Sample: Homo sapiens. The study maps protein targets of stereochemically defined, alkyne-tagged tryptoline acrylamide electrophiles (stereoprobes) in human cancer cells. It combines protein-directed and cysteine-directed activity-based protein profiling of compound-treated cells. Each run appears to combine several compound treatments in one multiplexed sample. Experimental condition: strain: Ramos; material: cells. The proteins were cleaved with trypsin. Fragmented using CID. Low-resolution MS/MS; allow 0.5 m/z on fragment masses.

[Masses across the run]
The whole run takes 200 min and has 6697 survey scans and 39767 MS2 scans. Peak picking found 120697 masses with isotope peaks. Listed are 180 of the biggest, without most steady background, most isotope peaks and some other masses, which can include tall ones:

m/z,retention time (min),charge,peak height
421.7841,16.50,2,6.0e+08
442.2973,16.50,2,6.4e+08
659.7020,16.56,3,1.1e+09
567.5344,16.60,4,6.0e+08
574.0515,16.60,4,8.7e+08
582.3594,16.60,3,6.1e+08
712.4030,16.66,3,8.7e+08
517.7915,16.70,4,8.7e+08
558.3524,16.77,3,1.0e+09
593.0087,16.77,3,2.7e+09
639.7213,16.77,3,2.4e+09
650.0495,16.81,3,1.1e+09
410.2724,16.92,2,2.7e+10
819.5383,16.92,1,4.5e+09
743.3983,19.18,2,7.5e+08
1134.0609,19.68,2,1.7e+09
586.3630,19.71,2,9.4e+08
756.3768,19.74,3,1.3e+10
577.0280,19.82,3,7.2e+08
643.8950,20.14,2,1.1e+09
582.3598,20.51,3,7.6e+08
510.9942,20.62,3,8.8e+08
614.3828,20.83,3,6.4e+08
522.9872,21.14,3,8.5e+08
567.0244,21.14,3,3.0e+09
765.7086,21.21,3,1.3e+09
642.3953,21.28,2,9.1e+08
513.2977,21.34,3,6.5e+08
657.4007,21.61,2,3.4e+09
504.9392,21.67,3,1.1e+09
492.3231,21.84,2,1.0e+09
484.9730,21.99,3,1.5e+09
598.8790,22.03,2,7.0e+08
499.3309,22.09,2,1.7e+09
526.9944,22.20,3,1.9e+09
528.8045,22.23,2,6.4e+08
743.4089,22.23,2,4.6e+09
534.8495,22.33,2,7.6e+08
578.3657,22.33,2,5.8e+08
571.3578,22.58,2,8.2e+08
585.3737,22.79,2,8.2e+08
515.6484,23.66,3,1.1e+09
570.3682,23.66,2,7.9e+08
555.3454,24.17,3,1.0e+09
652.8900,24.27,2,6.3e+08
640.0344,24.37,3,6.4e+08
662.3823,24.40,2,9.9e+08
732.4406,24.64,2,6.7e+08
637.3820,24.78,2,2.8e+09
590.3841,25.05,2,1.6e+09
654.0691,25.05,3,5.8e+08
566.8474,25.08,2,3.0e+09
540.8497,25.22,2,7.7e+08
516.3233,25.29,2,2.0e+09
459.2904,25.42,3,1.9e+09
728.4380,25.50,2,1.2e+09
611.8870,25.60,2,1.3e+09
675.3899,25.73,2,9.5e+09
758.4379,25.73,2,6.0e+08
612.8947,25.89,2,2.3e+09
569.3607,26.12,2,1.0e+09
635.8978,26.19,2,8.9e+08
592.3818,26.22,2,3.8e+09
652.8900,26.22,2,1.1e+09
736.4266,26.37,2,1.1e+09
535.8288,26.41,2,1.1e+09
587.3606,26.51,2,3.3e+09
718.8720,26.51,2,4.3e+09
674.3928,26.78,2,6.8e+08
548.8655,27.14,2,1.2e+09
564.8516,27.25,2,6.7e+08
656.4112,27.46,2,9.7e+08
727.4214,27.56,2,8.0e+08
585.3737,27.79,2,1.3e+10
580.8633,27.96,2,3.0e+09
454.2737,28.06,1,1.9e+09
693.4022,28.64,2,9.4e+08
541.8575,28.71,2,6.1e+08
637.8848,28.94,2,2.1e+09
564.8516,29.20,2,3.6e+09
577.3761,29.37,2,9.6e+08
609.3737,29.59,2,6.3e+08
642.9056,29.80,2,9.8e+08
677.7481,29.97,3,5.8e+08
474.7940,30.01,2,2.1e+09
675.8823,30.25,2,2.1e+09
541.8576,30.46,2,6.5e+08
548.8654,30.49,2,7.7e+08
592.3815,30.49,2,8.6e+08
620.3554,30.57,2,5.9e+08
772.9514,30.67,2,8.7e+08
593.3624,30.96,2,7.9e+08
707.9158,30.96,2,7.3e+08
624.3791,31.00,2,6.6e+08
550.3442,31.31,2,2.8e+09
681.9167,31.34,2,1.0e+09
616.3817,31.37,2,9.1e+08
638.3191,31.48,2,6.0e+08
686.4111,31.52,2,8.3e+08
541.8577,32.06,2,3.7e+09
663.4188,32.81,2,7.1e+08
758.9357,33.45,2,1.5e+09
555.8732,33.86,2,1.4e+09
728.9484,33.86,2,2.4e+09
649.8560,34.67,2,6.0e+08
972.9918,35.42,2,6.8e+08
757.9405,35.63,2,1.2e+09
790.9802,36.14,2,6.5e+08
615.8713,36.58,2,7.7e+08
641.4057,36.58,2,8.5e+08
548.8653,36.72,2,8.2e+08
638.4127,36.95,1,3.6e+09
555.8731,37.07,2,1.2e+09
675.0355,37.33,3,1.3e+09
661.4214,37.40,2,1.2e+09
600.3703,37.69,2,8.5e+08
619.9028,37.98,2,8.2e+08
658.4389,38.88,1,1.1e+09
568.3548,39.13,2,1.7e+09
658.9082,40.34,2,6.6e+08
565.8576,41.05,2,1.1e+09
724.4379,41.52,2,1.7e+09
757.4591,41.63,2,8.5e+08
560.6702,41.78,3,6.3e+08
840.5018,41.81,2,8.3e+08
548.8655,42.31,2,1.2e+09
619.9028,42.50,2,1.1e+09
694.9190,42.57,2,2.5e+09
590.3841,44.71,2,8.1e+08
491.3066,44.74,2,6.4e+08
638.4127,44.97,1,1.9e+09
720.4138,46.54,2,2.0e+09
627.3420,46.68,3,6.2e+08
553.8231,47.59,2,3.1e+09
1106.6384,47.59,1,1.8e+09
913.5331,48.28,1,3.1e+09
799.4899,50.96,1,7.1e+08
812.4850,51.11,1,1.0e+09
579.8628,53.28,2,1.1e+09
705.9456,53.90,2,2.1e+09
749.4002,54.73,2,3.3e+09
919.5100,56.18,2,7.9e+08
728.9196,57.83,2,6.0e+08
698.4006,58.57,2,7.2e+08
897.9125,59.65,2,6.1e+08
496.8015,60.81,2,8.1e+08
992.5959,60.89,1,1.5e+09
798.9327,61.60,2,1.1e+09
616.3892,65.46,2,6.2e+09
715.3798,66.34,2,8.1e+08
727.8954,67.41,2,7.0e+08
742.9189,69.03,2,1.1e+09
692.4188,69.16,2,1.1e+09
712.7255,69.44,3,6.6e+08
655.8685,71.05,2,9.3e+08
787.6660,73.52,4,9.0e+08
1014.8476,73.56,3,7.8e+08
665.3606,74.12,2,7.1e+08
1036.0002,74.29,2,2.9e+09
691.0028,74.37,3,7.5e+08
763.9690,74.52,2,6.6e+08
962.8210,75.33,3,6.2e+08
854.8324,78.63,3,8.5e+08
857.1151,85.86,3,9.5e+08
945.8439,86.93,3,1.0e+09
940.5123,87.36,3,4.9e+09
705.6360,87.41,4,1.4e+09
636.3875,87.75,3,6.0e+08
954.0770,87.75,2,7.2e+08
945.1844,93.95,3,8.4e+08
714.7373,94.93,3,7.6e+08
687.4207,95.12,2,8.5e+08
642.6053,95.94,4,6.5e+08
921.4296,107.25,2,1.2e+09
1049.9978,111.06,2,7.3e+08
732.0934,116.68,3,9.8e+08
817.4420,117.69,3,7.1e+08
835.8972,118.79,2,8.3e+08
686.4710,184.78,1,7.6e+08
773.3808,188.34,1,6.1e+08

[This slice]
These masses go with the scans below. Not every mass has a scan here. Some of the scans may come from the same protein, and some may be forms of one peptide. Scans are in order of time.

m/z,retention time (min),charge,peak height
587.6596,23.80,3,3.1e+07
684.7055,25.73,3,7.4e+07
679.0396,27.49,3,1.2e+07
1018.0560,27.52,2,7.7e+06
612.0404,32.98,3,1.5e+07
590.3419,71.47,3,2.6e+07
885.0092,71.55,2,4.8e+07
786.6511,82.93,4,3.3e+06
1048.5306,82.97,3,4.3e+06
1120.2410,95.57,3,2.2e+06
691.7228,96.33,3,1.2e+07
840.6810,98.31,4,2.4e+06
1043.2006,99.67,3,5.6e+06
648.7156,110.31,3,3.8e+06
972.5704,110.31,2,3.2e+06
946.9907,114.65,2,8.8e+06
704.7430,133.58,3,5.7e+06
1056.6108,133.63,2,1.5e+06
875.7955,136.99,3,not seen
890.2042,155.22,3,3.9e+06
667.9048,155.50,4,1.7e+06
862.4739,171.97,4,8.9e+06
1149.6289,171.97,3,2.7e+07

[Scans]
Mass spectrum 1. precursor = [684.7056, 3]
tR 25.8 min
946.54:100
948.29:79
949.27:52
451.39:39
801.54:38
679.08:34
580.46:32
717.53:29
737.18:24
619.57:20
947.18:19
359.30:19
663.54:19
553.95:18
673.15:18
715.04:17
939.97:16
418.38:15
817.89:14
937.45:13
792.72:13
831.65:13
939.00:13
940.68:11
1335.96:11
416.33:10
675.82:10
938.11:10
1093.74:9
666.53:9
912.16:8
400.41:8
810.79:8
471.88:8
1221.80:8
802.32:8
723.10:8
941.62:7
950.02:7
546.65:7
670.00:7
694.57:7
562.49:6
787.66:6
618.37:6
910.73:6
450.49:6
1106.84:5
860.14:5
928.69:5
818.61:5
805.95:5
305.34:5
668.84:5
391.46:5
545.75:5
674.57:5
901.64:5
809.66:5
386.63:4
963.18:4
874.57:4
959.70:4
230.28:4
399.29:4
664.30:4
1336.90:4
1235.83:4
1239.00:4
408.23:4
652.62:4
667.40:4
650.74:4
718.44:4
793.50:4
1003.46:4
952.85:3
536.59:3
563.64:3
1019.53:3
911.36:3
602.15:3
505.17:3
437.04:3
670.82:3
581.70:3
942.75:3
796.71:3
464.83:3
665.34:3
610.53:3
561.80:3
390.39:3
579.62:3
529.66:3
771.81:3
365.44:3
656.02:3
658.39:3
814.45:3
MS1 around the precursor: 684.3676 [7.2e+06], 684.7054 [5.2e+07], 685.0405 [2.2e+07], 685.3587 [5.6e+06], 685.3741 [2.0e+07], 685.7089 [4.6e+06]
Ions assigned:
390.39  a1+
416.33  y4++
418.38  b1+
451.39  y1+
553.95  y6++
562.49  y2-H2O+
580.46  y2+
618.37  y7++
619.57  b3+
679.08  precursor-H2O+++
717.53  y3+
718.44  y3+ 13C
737.18  b10++
792.72  b11-H2O++
801.54  b11++
817.89  y11++
831.65  y4+
946.54  b6+
959.70  y5+
1093.74  b7+
1221.80  b8+
1235.83  y7+
1335.96  b9+
Interpretation: (tmtpro)-ISNPTEFQNHEK(tmtpro)
ID confidence: confident, 99%
Alternatives: none close
Source protein: Nucleolar and spindle-associated protein 1 (NUSAP1, Q9BXS6)

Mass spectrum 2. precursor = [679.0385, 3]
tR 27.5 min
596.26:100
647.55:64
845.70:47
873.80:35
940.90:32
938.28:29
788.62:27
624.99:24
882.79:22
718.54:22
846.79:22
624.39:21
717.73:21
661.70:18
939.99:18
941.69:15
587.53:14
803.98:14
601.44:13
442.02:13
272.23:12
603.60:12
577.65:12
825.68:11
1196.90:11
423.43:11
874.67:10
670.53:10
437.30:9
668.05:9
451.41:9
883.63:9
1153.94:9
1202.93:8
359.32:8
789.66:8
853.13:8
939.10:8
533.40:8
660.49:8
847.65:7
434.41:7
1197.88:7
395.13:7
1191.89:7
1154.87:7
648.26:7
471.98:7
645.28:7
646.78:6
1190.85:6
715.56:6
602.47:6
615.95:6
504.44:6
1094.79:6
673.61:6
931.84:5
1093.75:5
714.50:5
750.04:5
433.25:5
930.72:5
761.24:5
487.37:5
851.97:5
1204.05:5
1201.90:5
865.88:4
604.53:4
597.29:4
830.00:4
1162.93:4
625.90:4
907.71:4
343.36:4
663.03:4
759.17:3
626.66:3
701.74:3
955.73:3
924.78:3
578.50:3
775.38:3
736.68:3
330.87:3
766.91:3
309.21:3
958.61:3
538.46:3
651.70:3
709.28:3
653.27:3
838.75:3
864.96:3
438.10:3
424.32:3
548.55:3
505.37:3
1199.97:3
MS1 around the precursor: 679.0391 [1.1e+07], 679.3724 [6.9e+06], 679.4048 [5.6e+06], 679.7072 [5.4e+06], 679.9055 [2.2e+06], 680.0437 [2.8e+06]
Ions assigned:
272.23  y2+
343.36  y3+
442.02  y9++
504.44  b2+
577.65  b10++
596.26  y12++
601.44  y6+
602.47  y6+ 13C
603.60  b3+
604.53  b3+ 13C
624.39  y13++
661.70  b12++
714.50  y7+
788.62  b6+
789.66  b6+ 13C
845.70  b7+
846.79  b7+ 13C
873.80  b17-H2O++
882.79  y9+ or b17++
1093.75  y11+
1153.94  b10+
1154.87  b10+ 13C
1190.85  y12+
Interpretation: (tmtpro)-QAVGGAGPPNPAINGSAPR
ID confidence: confident, 99%
Alternatives: none close
Source protein: SHC-transforming protein 1 (SHC1, P29353)

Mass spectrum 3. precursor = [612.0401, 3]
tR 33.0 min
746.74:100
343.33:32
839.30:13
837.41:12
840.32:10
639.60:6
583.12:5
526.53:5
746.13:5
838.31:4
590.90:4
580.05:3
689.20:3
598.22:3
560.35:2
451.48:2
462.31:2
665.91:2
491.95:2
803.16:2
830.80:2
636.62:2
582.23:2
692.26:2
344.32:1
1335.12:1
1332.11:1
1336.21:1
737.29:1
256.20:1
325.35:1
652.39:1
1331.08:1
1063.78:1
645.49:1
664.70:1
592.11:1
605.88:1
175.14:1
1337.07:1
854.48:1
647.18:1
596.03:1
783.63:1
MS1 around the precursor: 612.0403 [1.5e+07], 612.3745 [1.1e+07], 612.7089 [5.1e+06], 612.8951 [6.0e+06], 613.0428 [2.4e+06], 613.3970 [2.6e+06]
Ions assigned:
343.33  y3+
526.53  b5++
583.12  b6++
639.60  b7++
689.20  b8++
746.74  b9++
837.41  y8-NH3+
838.31  y8-NH3+ 13C
Interpretation: (tmtpro)-GK(tmtpro)EGAIIVDPAR
ID confidence: confident, 99%
Alternatives: none close
Source protein: Protein unc-45 homolog A (UNC45A, Q9H3U1)

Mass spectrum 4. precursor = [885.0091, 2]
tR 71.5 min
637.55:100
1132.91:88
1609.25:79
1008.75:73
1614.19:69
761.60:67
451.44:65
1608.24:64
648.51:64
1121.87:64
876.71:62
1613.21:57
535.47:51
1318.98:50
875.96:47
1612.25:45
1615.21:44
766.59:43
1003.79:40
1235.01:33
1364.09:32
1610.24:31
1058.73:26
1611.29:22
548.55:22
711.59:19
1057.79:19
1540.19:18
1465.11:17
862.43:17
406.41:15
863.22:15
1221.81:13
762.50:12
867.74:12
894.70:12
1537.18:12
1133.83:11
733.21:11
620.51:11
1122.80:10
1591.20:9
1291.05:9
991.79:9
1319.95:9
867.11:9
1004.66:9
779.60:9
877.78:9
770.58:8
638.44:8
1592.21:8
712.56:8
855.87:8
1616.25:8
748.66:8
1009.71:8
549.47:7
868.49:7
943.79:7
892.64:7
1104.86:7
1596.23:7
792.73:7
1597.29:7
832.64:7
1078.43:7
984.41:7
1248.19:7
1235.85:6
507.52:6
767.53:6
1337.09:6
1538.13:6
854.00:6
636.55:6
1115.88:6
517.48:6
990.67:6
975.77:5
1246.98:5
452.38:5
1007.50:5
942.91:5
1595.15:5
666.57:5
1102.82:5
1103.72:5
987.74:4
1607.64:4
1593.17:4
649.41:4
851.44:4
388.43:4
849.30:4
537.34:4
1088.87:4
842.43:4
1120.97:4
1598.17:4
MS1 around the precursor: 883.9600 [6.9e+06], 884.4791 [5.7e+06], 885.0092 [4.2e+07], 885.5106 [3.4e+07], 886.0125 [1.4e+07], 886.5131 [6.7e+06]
Ions assigned:
406.41  b1+
451.44  y1+
452.38  y1+ 13C
507.52  a2+
517.48  b2-H2O+
535.47  b2+
620.51  a3+ or y2-NH3+
637.55  y2+
638.44  y2+ 13C
648.51  b3+
649.41  b3+ 13C
748.66  y3-H2O+
761.60  b4+
762.50  b4+ 13C
766.59  y3+
767.53  y3+ 13C
894.70  y4+
975.77  a6+
990.67  y5-H2O+
991.79  y5-NH3+
1003.79  b6+
1004.66  b6+ 13C
1008.75  y5+
1009.71  y5+ 13C
1115.88  b7-NH3+
1121.87  y6+
1122.80  y6+ 13C
1132.91  b7+
1133.83  b7+ 13C
1235.01  y7+
1235.85  y7+ 13C
1318.98  b8+
1319.95  b8+ 13C
1364.09  y8+
Interpretation: (tmtpro)-TEILNQEWK(tmtpro)
ID confidence: confident, 99%
Alternatives: none close
Source protein: Histone-lysine N-methyltransferase EZH2 (EZH2, Q15910)

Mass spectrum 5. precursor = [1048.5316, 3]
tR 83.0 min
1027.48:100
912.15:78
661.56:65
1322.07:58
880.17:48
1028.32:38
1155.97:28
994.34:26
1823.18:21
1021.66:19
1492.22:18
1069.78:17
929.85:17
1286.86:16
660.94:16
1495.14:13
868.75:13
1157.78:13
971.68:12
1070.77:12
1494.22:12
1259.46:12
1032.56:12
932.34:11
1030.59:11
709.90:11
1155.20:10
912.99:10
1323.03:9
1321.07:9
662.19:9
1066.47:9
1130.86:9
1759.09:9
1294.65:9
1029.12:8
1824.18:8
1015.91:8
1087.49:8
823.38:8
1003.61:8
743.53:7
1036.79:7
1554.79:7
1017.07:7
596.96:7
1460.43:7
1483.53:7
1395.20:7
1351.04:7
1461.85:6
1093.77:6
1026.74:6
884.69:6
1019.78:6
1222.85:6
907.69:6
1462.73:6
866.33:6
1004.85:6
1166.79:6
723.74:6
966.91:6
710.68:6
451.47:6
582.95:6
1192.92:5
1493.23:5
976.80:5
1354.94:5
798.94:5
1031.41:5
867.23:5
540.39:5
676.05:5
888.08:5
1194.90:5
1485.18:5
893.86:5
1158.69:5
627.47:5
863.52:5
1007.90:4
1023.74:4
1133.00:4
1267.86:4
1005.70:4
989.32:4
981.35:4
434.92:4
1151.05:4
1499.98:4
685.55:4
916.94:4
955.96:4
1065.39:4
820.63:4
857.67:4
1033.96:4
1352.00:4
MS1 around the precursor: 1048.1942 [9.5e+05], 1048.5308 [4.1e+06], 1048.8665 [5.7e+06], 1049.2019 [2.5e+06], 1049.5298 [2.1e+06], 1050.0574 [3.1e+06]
Ions assigned:
451.47  y3-H2O+
627.47  y5+
661.56  b6++
868.75  b2+
880.17  b10++
884.69  y8+
912.15  y16++
929.85  b11++
971.68  y9+
976.80  y17++
994.34  b12++
1087.49  b13++
1130.86  b14++
1157.78  y10+
1158.69  y10+ 13C
1192.92  b5+
1194.90  b16++
1259.46  b17++
1286.86  y11+
1322.07  b6+
1323.03  b6+ 13C
1354.94  y21++
1499.98  y13+
1759.09  b10+
1823.18  y16+
1824.18  y16+ 13C
Interpretation: (tmtpro)-MK(tmtpro)PNIEPPENVEWSGAEASM(ox)FR
ID confidence: confident, 99%
Alternatives: none close
Source protein: Histone-lysine N-methyltransferase EZH2 (EZH2, Q15910)

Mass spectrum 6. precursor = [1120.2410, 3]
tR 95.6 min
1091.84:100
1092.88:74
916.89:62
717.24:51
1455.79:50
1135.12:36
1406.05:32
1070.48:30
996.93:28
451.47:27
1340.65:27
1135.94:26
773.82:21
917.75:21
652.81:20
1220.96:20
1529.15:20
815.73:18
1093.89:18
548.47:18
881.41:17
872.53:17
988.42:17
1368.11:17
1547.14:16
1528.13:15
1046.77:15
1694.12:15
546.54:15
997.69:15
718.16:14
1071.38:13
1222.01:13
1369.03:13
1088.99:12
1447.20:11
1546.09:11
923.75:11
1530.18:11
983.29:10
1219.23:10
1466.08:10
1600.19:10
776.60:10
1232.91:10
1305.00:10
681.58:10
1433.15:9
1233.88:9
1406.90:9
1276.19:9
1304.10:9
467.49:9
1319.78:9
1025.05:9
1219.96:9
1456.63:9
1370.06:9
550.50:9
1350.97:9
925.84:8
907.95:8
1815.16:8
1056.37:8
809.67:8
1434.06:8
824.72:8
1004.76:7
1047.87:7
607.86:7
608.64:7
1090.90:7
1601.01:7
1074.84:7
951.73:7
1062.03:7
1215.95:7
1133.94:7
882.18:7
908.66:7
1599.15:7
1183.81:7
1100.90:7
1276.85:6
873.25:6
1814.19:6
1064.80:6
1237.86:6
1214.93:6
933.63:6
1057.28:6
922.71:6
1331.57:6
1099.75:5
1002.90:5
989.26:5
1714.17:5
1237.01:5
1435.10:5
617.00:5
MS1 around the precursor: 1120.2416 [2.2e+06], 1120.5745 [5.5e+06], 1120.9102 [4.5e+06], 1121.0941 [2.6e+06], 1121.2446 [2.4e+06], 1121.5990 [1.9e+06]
Ions assigned:
451.47  y1+
467.49  b5++
546.54  y7++
550.50  y2+
617.00  b8++
652.81  b9++
681.58  y3+
717.24  b10++
773.82  b11++
809.67  y4+
881.41  b13++
907.95  y13++ or b14-H2O++
916.89  b14++
923.75  y5+
933.63  b5+
996.93  b15++
1046.77  b6+
1047.87  b6+ 13C
1070.48  b16++
1074.84  y7-NH3+
1091.84  y7+
1092.88  y7+ 13C
1133.94  b7+
1214.93  b8-H2O+
1215.95  b8-NH3+
1220.96  y8+
1222.01  y8+ 13C
1232.91  b8+
1233.88  b8+ 13C
1304.10  b9+
1350.97  y9-NH3+
1368.11  y9+
1369.03  y9+ 13C
1528.13  y10+ or b11-H2O+
1546.09  b11+
1599.15  y11+
1815.16  b14-NH3+
Interpretation: (tmtpro)-AYHEQLSVAEITNAC(cam)FEPANQMVK(tmtpro)
ID confidence: confident, 99%
Alternatives: none close
Source protein: Tubulin alpha-1A chain (TUBA1A, Q71U36) (or a close relative)

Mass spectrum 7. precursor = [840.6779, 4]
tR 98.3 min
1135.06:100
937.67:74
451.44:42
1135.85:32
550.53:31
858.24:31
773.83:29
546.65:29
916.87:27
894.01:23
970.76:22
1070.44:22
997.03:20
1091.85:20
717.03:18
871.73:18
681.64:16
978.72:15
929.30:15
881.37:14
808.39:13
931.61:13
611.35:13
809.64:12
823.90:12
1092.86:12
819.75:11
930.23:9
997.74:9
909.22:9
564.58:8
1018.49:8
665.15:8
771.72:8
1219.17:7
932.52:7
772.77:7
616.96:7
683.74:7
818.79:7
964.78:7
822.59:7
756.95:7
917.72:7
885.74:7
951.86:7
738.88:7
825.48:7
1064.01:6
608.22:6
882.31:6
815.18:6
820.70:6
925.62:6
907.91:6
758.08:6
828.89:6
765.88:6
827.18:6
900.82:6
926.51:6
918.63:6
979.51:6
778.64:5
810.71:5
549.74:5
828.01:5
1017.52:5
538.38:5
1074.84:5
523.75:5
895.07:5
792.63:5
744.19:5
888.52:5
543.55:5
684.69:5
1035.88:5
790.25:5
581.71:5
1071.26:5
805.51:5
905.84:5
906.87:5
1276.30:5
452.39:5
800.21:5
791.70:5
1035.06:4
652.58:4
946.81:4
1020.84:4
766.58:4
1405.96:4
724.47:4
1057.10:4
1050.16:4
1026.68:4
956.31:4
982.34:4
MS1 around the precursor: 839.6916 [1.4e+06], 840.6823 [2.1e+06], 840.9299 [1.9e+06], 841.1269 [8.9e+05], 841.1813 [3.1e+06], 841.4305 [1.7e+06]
Relative to scan 6, the neutral mass is about 0.98 Da heavier. Recurring here: scan 6's b11++, b15++, y1+, y2+, y3+, y4+, y7+ and y7++.
Ions assigned:
451.44  y1+
452.39  y1+ 13C
546.65  y7++
550.53  y2+
681.64  y3+
717.03  b10++
773.83  b11++
792.63  y4-NH3+
805.51  b4+
809.64  y4+
810.71  y4+ 13C
823.90  b12++
997.03  b15++
1091.85  y7+
1092.86  y7+ 13C
1135.06  b17++
1276.30  b20++
Interpretation: (tmtpro)-AYHEQLSVAEITN(deam)AC(cam)FEPANQMVK(tmtpro)
ID confidence: probable, 95%
Alternatives: none close
Source protein: Tubulin alpha-1A chain (TUBA1A, Q71U36) (or a close relative)

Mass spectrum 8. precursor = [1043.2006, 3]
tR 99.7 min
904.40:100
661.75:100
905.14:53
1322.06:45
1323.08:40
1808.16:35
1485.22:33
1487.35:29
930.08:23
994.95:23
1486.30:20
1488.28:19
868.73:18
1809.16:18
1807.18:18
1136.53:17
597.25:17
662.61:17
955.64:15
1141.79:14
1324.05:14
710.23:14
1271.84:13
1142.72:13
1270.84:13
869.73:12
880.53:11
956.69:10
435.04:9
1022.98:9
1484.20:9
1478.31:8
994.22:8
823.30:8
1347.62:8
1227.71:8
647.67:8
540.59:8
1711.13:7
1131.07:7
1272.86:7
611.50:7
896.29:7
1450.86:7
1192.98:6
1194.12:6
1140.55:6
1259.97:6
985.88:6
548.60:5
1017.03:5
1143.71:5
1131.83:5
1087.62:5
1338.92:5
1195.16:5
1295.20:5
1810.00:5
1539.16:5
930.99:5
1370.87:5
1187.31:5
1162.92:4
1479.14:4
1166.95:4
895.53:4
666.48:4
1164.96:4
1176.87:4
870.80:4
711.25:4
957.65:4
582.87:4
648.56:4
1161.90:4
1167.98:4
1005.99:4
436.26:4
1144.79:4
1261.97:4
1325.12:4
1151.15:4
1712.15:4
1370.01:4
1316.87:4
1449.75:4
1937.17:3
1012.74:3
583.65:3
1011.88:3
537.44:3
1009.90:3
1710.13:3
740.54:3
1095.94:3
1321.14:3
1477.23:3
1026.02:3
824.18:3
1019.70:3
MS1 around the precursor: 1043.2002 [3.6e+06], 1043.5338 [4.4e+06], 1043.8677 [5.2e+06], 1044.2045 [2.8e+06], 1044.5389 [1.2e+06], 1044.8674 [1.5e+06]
Compared with scan 5, this peptide measures about 15.99 Da lighter. Recurring here: scan 5's b5+, b6+, b6++ and b12++. Shifted by that mass: that scan's y5+ to 611.50, y9+ to 955.64, y10+ to 1141.79, y11+ to 1270.84, y16+ to 1807.18.
Ions assigned:
435.04  b2++ or y8++
597.25  b5++
611.50  y5+
661.75  b6++
710.23  b7++
740.54  y6+
823.30  b9++
868.73  y8+ or b2+
904.40  y16++
955.64  y9+
956.69  y9+ 13C
994.22  b12++
1141.79  y10+
1142.72  y10+ 13C
1164.96  a5+
1192.98  b5+
1270.84  y11+
1322.06  b6+
1323.08  b6+ 13C
1370.01  y12+
1710.13  y15+
1807.18  y16+
Interpretation: (tmtpro)-MK(tmtpro)PNIEPPENVEWSGAEASMFR
ID confidence: confident, 99%
Alternatives: none close
Source protein: Histone-lysine N-methyltransferase EZH2 (EZH2, Q15910)

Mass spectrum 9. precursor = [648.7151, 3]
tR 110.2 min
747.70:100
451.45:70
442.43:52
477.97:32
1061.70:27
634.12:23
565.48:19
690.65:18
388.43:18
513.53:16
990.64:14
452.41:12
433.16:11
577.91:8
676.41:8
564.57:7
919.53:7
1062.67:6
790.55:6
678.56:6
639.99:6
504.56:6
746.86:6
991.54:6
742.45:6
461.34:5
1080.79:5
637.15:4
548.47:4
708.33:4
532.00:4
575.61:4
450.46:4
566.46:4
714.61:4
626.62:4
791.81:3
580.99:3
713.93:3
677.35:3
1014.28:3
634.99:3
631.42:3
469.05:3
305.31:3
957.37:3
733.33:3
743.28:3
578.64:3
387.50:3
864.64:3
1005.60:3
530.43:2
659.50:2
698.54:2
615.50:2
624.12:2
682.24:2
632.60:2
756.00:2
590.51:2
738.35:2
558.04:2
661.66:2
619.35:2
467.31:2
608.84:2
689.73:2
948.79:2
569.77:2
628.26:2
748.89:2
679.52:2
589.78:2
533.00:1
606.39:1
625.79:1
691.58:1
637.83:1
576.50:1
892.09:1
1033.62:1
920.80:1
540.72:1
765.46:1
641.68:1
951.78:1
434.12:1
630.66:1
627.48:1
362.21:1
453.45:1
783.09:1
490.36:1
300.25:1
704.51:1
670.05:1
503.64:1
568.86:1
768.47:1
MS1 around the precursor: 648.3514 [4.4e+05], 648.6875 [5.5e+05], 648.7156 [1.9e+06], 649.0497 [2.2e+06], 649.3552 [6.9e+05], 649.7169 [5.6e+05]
Ions assigned:
442.43  y2++
451.45  y1+
452.41  y1+ 13C
461.34  b4+
477.97  y3++
513.53  y4++
530.43  b5-H2O+
548.47  b5+
747.70  b11++
790.55  b7+
919.53  b8+
990.64  b9+
991.54  b9+ 13C
1061.70  b10+
1062.67  b10+ 13C
Interpretation: (ac)-ATFVSELEAAK(tmtpro)K(tmtpro)
ID confidence: confident, 99%
Alternatives: none close
Source protein: Transcriptional adapter 1 (TADA1, Q96BN2)

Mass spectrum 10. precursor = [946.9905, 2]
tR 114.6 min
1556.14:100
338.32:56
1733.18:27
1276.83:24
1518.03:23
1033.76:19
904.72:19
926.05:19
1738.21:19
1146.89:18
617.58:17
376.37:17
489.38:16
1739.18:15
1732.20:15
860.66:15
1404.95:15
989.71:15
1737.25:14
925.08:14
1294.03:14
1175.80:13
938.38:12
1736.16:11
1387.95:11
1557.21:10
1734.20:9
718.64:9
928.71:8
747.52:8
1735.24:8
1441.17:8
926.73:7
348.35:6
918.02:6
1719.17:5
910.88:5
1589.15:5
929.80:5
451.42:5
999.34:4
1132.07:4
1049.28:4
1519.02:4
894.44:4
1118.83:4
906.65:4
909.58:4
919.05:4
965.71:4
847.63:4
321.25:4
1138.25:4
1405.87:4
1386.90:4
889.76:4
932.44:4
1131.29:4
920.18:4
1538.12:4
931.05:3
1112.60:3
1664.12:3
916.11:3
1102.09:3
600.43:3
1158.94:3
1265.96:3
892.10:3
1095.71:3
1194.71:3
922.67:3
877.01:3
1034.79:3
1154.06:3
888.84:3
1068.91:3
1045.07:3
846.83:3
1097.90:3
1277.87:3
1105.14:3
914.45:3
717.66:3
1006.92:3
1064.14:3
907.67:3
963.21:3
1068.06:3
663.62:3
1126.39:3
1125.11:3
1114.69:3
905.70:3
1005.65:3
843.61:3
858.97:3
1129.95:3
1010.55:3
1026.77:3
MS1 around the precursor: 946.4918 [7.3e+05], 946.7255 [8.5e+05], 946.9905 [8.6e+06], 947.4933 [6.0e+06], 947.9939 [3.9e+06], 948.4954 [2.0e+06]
Ions assigned:
338.32  y2+
376.37  b1+
489.38  b2+
600.43  y4+
617.58  b3+
718.64  b4+
747.52  y5+
843.61  y6-NH3+
860.66  y6+
904.72  b6+
905.70  b6+ 13C
938.38  precursor-H2O++
989.71  y7+
1033.76  b7+
1034.79  b7+ 13C
1146.89  b8+
1175.80  y9+
1265.96  a9+
1276.83  y10+
1277.87  y10+ 13C
1294.03  b9+
1386.90  y11-H2O+
1404.95  y11+
1405.87  y11+ 13C
1518.03  y12+
1519.02  y12+ 13C
1556.14  b11+
1557.21  b11+ 13C
1719.17  b12+
Interpretation: (tmtpro)-AIQTGEELFFDYR
ID confidence: confident, 99%
Alternatives: none close
Source protein: Histone-lysine N-methyltransferase EZH2 (EZH2, Q15910)

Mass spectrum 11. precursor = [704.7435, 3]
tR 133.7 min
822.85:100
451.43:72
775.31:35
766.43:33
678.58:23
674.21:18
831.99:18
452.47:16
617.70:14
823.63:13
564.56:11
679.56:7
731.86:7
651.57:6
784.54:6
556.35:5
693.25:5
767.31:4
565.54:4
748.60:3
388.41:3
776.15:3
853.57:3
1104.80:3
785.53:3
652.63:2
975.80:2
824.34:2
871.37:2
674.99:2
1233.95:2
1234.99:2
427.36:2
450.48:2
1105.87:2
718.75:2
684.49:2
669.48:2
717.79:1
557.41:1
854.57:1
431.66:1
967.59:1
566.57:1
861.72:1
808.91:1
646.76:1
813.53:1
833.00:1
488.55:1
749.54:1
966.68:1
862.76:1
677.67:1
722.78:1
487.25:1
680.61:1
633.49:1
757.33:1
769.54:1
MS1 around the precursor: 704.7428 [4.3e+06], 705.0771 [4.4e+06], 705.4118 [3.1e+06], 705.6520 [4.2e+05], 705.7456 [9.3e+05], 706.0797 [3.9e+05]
Ions assigned:
388.41  b4++
451.43  y1+
564.56  y2+
617.70  b8++
651.57  y3+
652.63  y3+ 13C
674.21  b9++
678.58  b3+
679.56  b3+ 13C
748.60  y4-H2O+
749.54  y4-H2O+ 13C
775.31  b11++
822.85  b12-H2O++ or y12-NH3++
975.80  b6+
1104.80  b7+
1105.87  b7+ 13C
Interpretation: (tmtpro)-M(ox)IIPSLEELDSLK(tmtpro)
ID confidence: confident, 99%
Alternatives: none close
Source protein: Nucleolar and spindle-associated protein 1 (NUSAP1, Q9BXS6)

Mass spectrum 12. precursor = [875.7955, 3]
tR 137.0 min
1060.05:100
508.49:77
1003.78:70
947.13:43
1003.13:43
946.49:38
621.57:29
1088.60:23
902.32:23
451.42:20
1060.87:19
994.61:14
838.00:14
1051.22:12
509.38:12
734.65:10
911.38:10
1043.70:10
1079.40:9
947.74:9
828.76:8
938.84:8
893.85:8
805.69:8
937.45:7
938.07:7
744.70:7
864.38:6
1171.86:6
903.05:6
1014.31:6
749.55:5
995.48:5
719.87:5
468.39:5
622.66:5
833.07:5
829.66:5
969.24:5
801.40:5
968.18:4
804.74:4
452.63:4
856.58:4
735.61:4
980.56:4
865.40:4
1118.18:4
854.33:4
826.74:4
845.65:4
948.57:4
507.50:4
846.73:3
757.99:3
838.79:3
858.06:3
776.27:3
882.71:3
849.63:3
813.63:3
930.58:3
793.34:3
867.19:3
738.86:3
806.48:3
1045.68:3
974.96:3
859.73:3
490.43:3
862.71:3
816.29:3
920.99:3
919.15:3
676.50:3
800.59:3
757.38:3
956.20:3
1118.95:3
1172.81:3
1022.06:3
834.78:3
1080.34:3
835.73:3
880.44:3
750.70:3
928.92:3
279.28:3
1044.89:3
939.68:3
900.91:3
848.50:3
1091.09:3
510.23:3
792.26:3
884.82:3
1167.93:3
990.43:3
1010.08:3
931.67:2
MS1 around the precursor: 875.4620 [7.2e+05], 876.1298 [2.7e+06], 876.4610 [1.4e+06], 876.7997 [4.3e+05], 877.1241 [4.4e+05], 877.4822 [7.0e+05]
Ions assigned:
451.42  y1+
468.39  b1+
508.49  y2+
509.38  y2+ 13C
621.57  y3+
622.66  y3+ 13C
734.65  y4+
735.61  y4+ 13C
805.69  y5+
828.76  b12-H2O++
902.32  b13-H2O++
911.38  b13++
930.58  b5+
946.49  b14++
1003.13  b15++
1043.70  b6+
1044.89  b6+ 13C
1079.40  b17-H2O++ or y17++
Interpretation: (tmtpro)-YFEEGLQDGNDTFALLGK(tmtpro)
ID confidence: confident, 99%
Alternatives: none close
Source protein: Tetratricopeptide repeat protein 21B (TTC21B, Q7Z4L5)

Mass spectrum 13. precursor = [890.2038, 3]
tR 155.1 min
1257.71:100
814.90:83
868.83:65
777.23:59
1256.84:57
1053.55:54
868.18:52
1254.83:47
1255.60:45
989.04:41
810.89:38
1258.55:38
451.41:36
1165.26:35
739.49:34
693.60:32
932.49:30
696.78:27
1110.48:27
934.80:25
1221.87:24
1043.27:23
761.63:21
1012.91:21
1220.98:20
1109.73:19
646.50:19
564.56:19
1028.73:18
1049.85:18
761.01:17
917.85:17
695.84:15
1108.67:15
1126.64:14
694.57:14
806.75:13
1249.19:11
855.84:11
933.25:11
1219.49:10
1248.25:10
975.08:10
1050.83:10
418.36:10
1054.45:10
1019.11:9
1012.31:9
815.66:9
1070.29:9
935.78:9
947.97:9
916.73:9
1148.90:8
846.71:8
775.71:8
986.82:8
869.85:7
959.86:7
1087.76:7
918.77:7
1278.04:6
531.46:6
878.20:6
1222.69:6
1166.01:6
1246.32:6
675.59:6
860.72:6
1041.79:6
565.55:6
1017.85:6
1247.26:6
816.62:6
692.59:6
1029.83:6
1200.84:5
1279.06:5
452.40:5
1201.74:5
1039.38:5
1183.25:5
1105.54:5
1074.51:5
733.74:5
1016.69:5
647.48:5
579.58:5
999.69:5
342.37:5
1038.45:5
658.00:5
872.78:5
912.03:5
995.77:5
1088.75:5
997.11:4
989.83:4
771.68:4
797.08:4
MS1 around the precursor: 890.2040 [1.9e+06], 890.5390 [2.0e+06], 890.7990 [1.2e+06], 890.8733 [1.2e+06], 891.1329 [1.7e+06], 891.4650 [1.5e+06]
Ions assigned:
418.36  b1+
451.41  y1+
452.40  y1+ 13C
531.46  b2+
564.56  y2+
565.55  y2+ 13C
646.50  b3+
647.48  b3+ 13C
693.60  y3+
694.57  y3+ 13C
696.78  b7++
761.01  b8++
775.71  b4+
806.75  y4+
810.89  b9++
855.84  y9++
868.18  b10++
916.73  y5-H2O+
932.49  b11++
934.80  y5+
935.78  y5+ 13C
947.97  y11++
959.86  b6+
989.04  b12++
1012.31  y12++
1049.85  y6+
1050.83  y6+ 13C
1053.55  b13++
1109.73  b14++
1126.64  y14++
1148.90  y7+
Interpretation: (tmtpro)-LLDEALK(tmtpro)EVDQIELK(tmtpro)
ID confidence: confident, 99%
Alternatives: none close
Source protein: Exocyst complex component 1 (EXOC1, Q9NV70)

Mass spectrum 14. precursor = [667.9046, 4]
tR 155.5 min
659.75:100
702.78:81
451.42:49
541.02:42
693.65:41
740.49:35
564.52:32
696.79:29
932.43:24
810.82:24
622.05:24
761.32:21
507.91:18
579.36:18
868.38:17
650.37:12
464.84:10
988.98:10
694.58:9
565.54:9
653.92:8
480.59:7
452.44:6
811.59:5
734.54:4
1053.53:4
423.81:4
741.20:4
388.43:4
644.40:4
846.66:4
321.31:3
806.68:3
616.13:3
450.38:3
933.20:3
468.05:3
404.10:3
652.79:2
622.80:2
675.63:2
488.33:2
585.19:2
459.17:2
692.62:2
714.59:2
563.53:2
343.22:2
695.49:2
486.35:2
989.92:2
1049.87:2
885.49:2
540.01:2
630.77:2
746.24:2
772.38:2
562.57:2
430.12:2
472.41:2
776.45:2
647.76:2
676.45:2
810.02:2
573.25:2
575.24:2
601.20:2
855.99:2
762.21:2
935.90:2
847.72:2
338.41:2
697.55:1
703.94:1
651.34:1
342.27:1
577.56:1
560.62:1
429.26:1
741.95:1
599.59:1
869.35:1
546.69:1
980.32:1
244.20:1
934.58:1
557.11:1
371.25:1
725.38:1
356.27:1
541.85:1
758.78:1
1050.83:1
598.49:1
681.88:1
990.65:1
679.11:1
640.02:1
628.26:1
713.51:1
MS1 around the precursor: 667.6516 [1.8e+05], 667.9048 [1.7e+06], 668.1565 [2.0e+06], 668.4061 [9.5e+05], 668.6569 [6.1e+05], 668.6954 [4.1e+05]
Same neutral mass as scan 13, in a different charge state and at about the same time. Shared peaks include that scan's b9++, b10++, b11++, b12++, y1+, y2+, y3+ and y4+.
Ions assigned:
451.42  y1+
452.44  y1+ 13C
468.05  y5++
564.52  y2+
565.54  y2+ 13C
693.65  y3+
694.58  y3+ 13C
696.79  b7++
761.32  b8++
806.68  y4+
810.82  b9++
846.66  b5+
847.72  b5+ 13C
868.38  b10++
932.43  b11++
988.98  b12++
Interpretation: (tmtpro)-LLDEALK(tmtpro)EVDQIELK(tmtpro)
ID confidence: confident, 99%
Alternatives: none close
Source protein: Exocyst complex component 1 (EXOC1, Q9NV70)

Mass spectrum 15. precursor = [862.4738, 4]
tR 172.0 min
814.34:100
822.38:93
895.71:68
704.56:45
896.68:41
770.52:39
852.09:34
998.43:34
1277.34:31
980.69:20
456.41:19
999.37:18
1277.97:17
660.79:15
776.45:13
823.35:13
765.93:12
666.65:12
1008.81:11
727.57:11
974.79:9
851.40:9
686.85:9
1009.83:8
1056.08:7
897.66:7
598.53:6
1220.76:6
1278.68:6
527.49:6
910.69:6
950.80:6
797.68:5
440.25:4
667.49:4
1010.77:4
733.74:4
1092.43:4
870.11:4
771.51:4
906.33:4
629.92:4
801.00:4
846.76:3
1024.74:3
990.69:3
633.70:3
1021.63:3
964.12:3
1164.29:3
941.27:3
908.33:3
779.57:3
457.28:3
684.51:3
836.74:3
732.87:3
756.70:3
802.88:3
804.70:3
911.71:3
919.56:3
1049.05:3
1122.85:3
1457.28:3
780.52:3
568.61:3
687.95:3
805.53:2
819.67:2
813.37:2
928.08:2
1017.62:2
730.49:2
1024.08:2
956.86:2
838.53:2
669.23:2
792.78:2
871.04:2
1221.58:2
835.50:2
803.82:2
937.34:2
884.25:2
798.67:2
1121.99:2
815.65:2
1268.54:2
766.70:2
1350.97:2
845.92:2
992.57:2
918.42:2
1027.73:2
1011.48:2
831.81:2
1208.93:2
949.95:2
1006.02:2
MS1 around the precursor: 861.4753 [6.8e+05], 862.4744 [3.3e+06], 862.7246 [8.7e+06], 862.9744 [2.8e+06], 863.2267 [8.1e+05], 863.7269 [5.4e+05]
Ions assigned:
456.41  y4+
457.28  y4+ 13C
527.49  y5+
598.53  y6+
686.85  b10++
727.57  y7+
822.38  b13++
895.71  y9+
896.68  y9+ 13C
1008.81  y10+
1009.83  y10+ 13C
Interpretation: (tmtpro)-DSSLEADHVISAIPASVLSELLPAEAAPLAR
ID confidence: confident, 99%
Alternatives: none close
Source protein: Protoporphyrinogen oxidase (PPOX, P50336)

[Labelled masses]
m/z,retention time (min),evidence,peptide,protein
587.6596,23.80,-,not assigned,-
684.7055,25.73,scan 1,(tmtpro)-ISNPTEFQNHEK(tmtpro),NUSAP1
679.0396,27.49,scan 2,(tmtpro)-QAVGGAGPPNPAINGSAPR,SHC1
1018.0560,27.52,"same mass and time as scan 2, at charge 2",(tmtpro)-QAVGGAGPPNPAINGSAPR,SHC1
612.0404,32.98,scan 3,(tmtpro)-GK(tmtpro)EGAIIVDPAR,UNC45A
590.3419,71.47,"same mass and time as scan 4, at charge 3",(tmtpro)-TEILNQEWK(tmtpro),EZH2
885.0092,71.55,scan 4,(tmtpro)-TEILNQEWK(tmtpro),EZH2
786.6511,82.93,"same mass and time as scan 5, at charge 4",(tmtpro)-MK(tmtpro)PNIEPPENVEWSGAEASM(ox)FR,EZH2
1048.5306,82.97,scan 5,(tmtpro)-MK(tmtpro)PNIEPPENVEWSGAEASM(ox)FR,EZH2
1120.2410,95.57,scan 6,(tmtpro)-AYHEQLSVAEITNAC(cam)FEPANQMVK(tmtpro),TUBA1A (or a close relative)
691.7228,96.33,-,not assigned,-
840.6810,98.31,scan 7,(tmtpro)-AYHEQLSVAEITN(deam)AC(cam)FEPANQMVK(tmtpro),TUBA1A (or a close relative)
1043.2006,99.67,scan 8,(tmtpro)-MK(tmtpro)PNIEPPENVEWSGAEASMFR,EZH2
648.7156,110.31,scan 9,(ac)-ATFVSELEAAK(tmtpro)K(tmtpro),TADA1
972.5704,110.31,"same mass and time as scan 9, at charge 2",(ac)-ATFVSELEAAK(tmtpro)K(tmtpro),TADA1
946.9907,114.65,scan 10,(tmtpro)-AIQTGEELFFDYR,EZH2
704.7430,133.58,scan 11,(tmtpro)-M(ox)IIPSLEELDSLK(tmtpro),NUSAP1
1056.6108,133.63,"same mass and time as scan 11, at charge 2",(tmtpro)-M(ox)IIPSLEELDSLK(tmtpro),NUSAP1
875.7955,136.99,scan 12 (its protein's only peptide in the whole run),(tmtpro)-YFEEGLQDGNDTFALLGK(tmtpro),TTC21B (rests on one peptide)
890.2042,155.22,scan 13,(tmtpro)-LLDEALK(tmtpro)EVDQIELK(tmtpro),EXOC1
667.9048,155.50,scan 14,(tmtpro)-LLDEALK(tmtpro)EVDQIELK(tmtpro),EXOC1
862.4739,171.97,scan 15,(tmtpro)-DSSLEADHVISAIPASVLSELLPAEAAPLAR,PPOX
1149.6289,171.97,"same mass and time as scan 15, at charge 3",(tmtpro)-DSSLEADHVISAIPASVLSELLPAEAAPLAR,PPOX

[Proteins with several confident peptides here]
- Scans 1 and 11: 2 peptides of Nucleolar and spindle-associated protein 1 (NUSAP1, Q9BXS6). These scans cover residues 1-13 and 110-121 of its 441 residues.
- Scans 4, 5, 8 and 10: 3 peptides of Histone-lysine N-methyltransferase EZH2 (EZH2, Q15910). These scans cover residues 53-61, 420-441 and 715-727 of its 746 residues.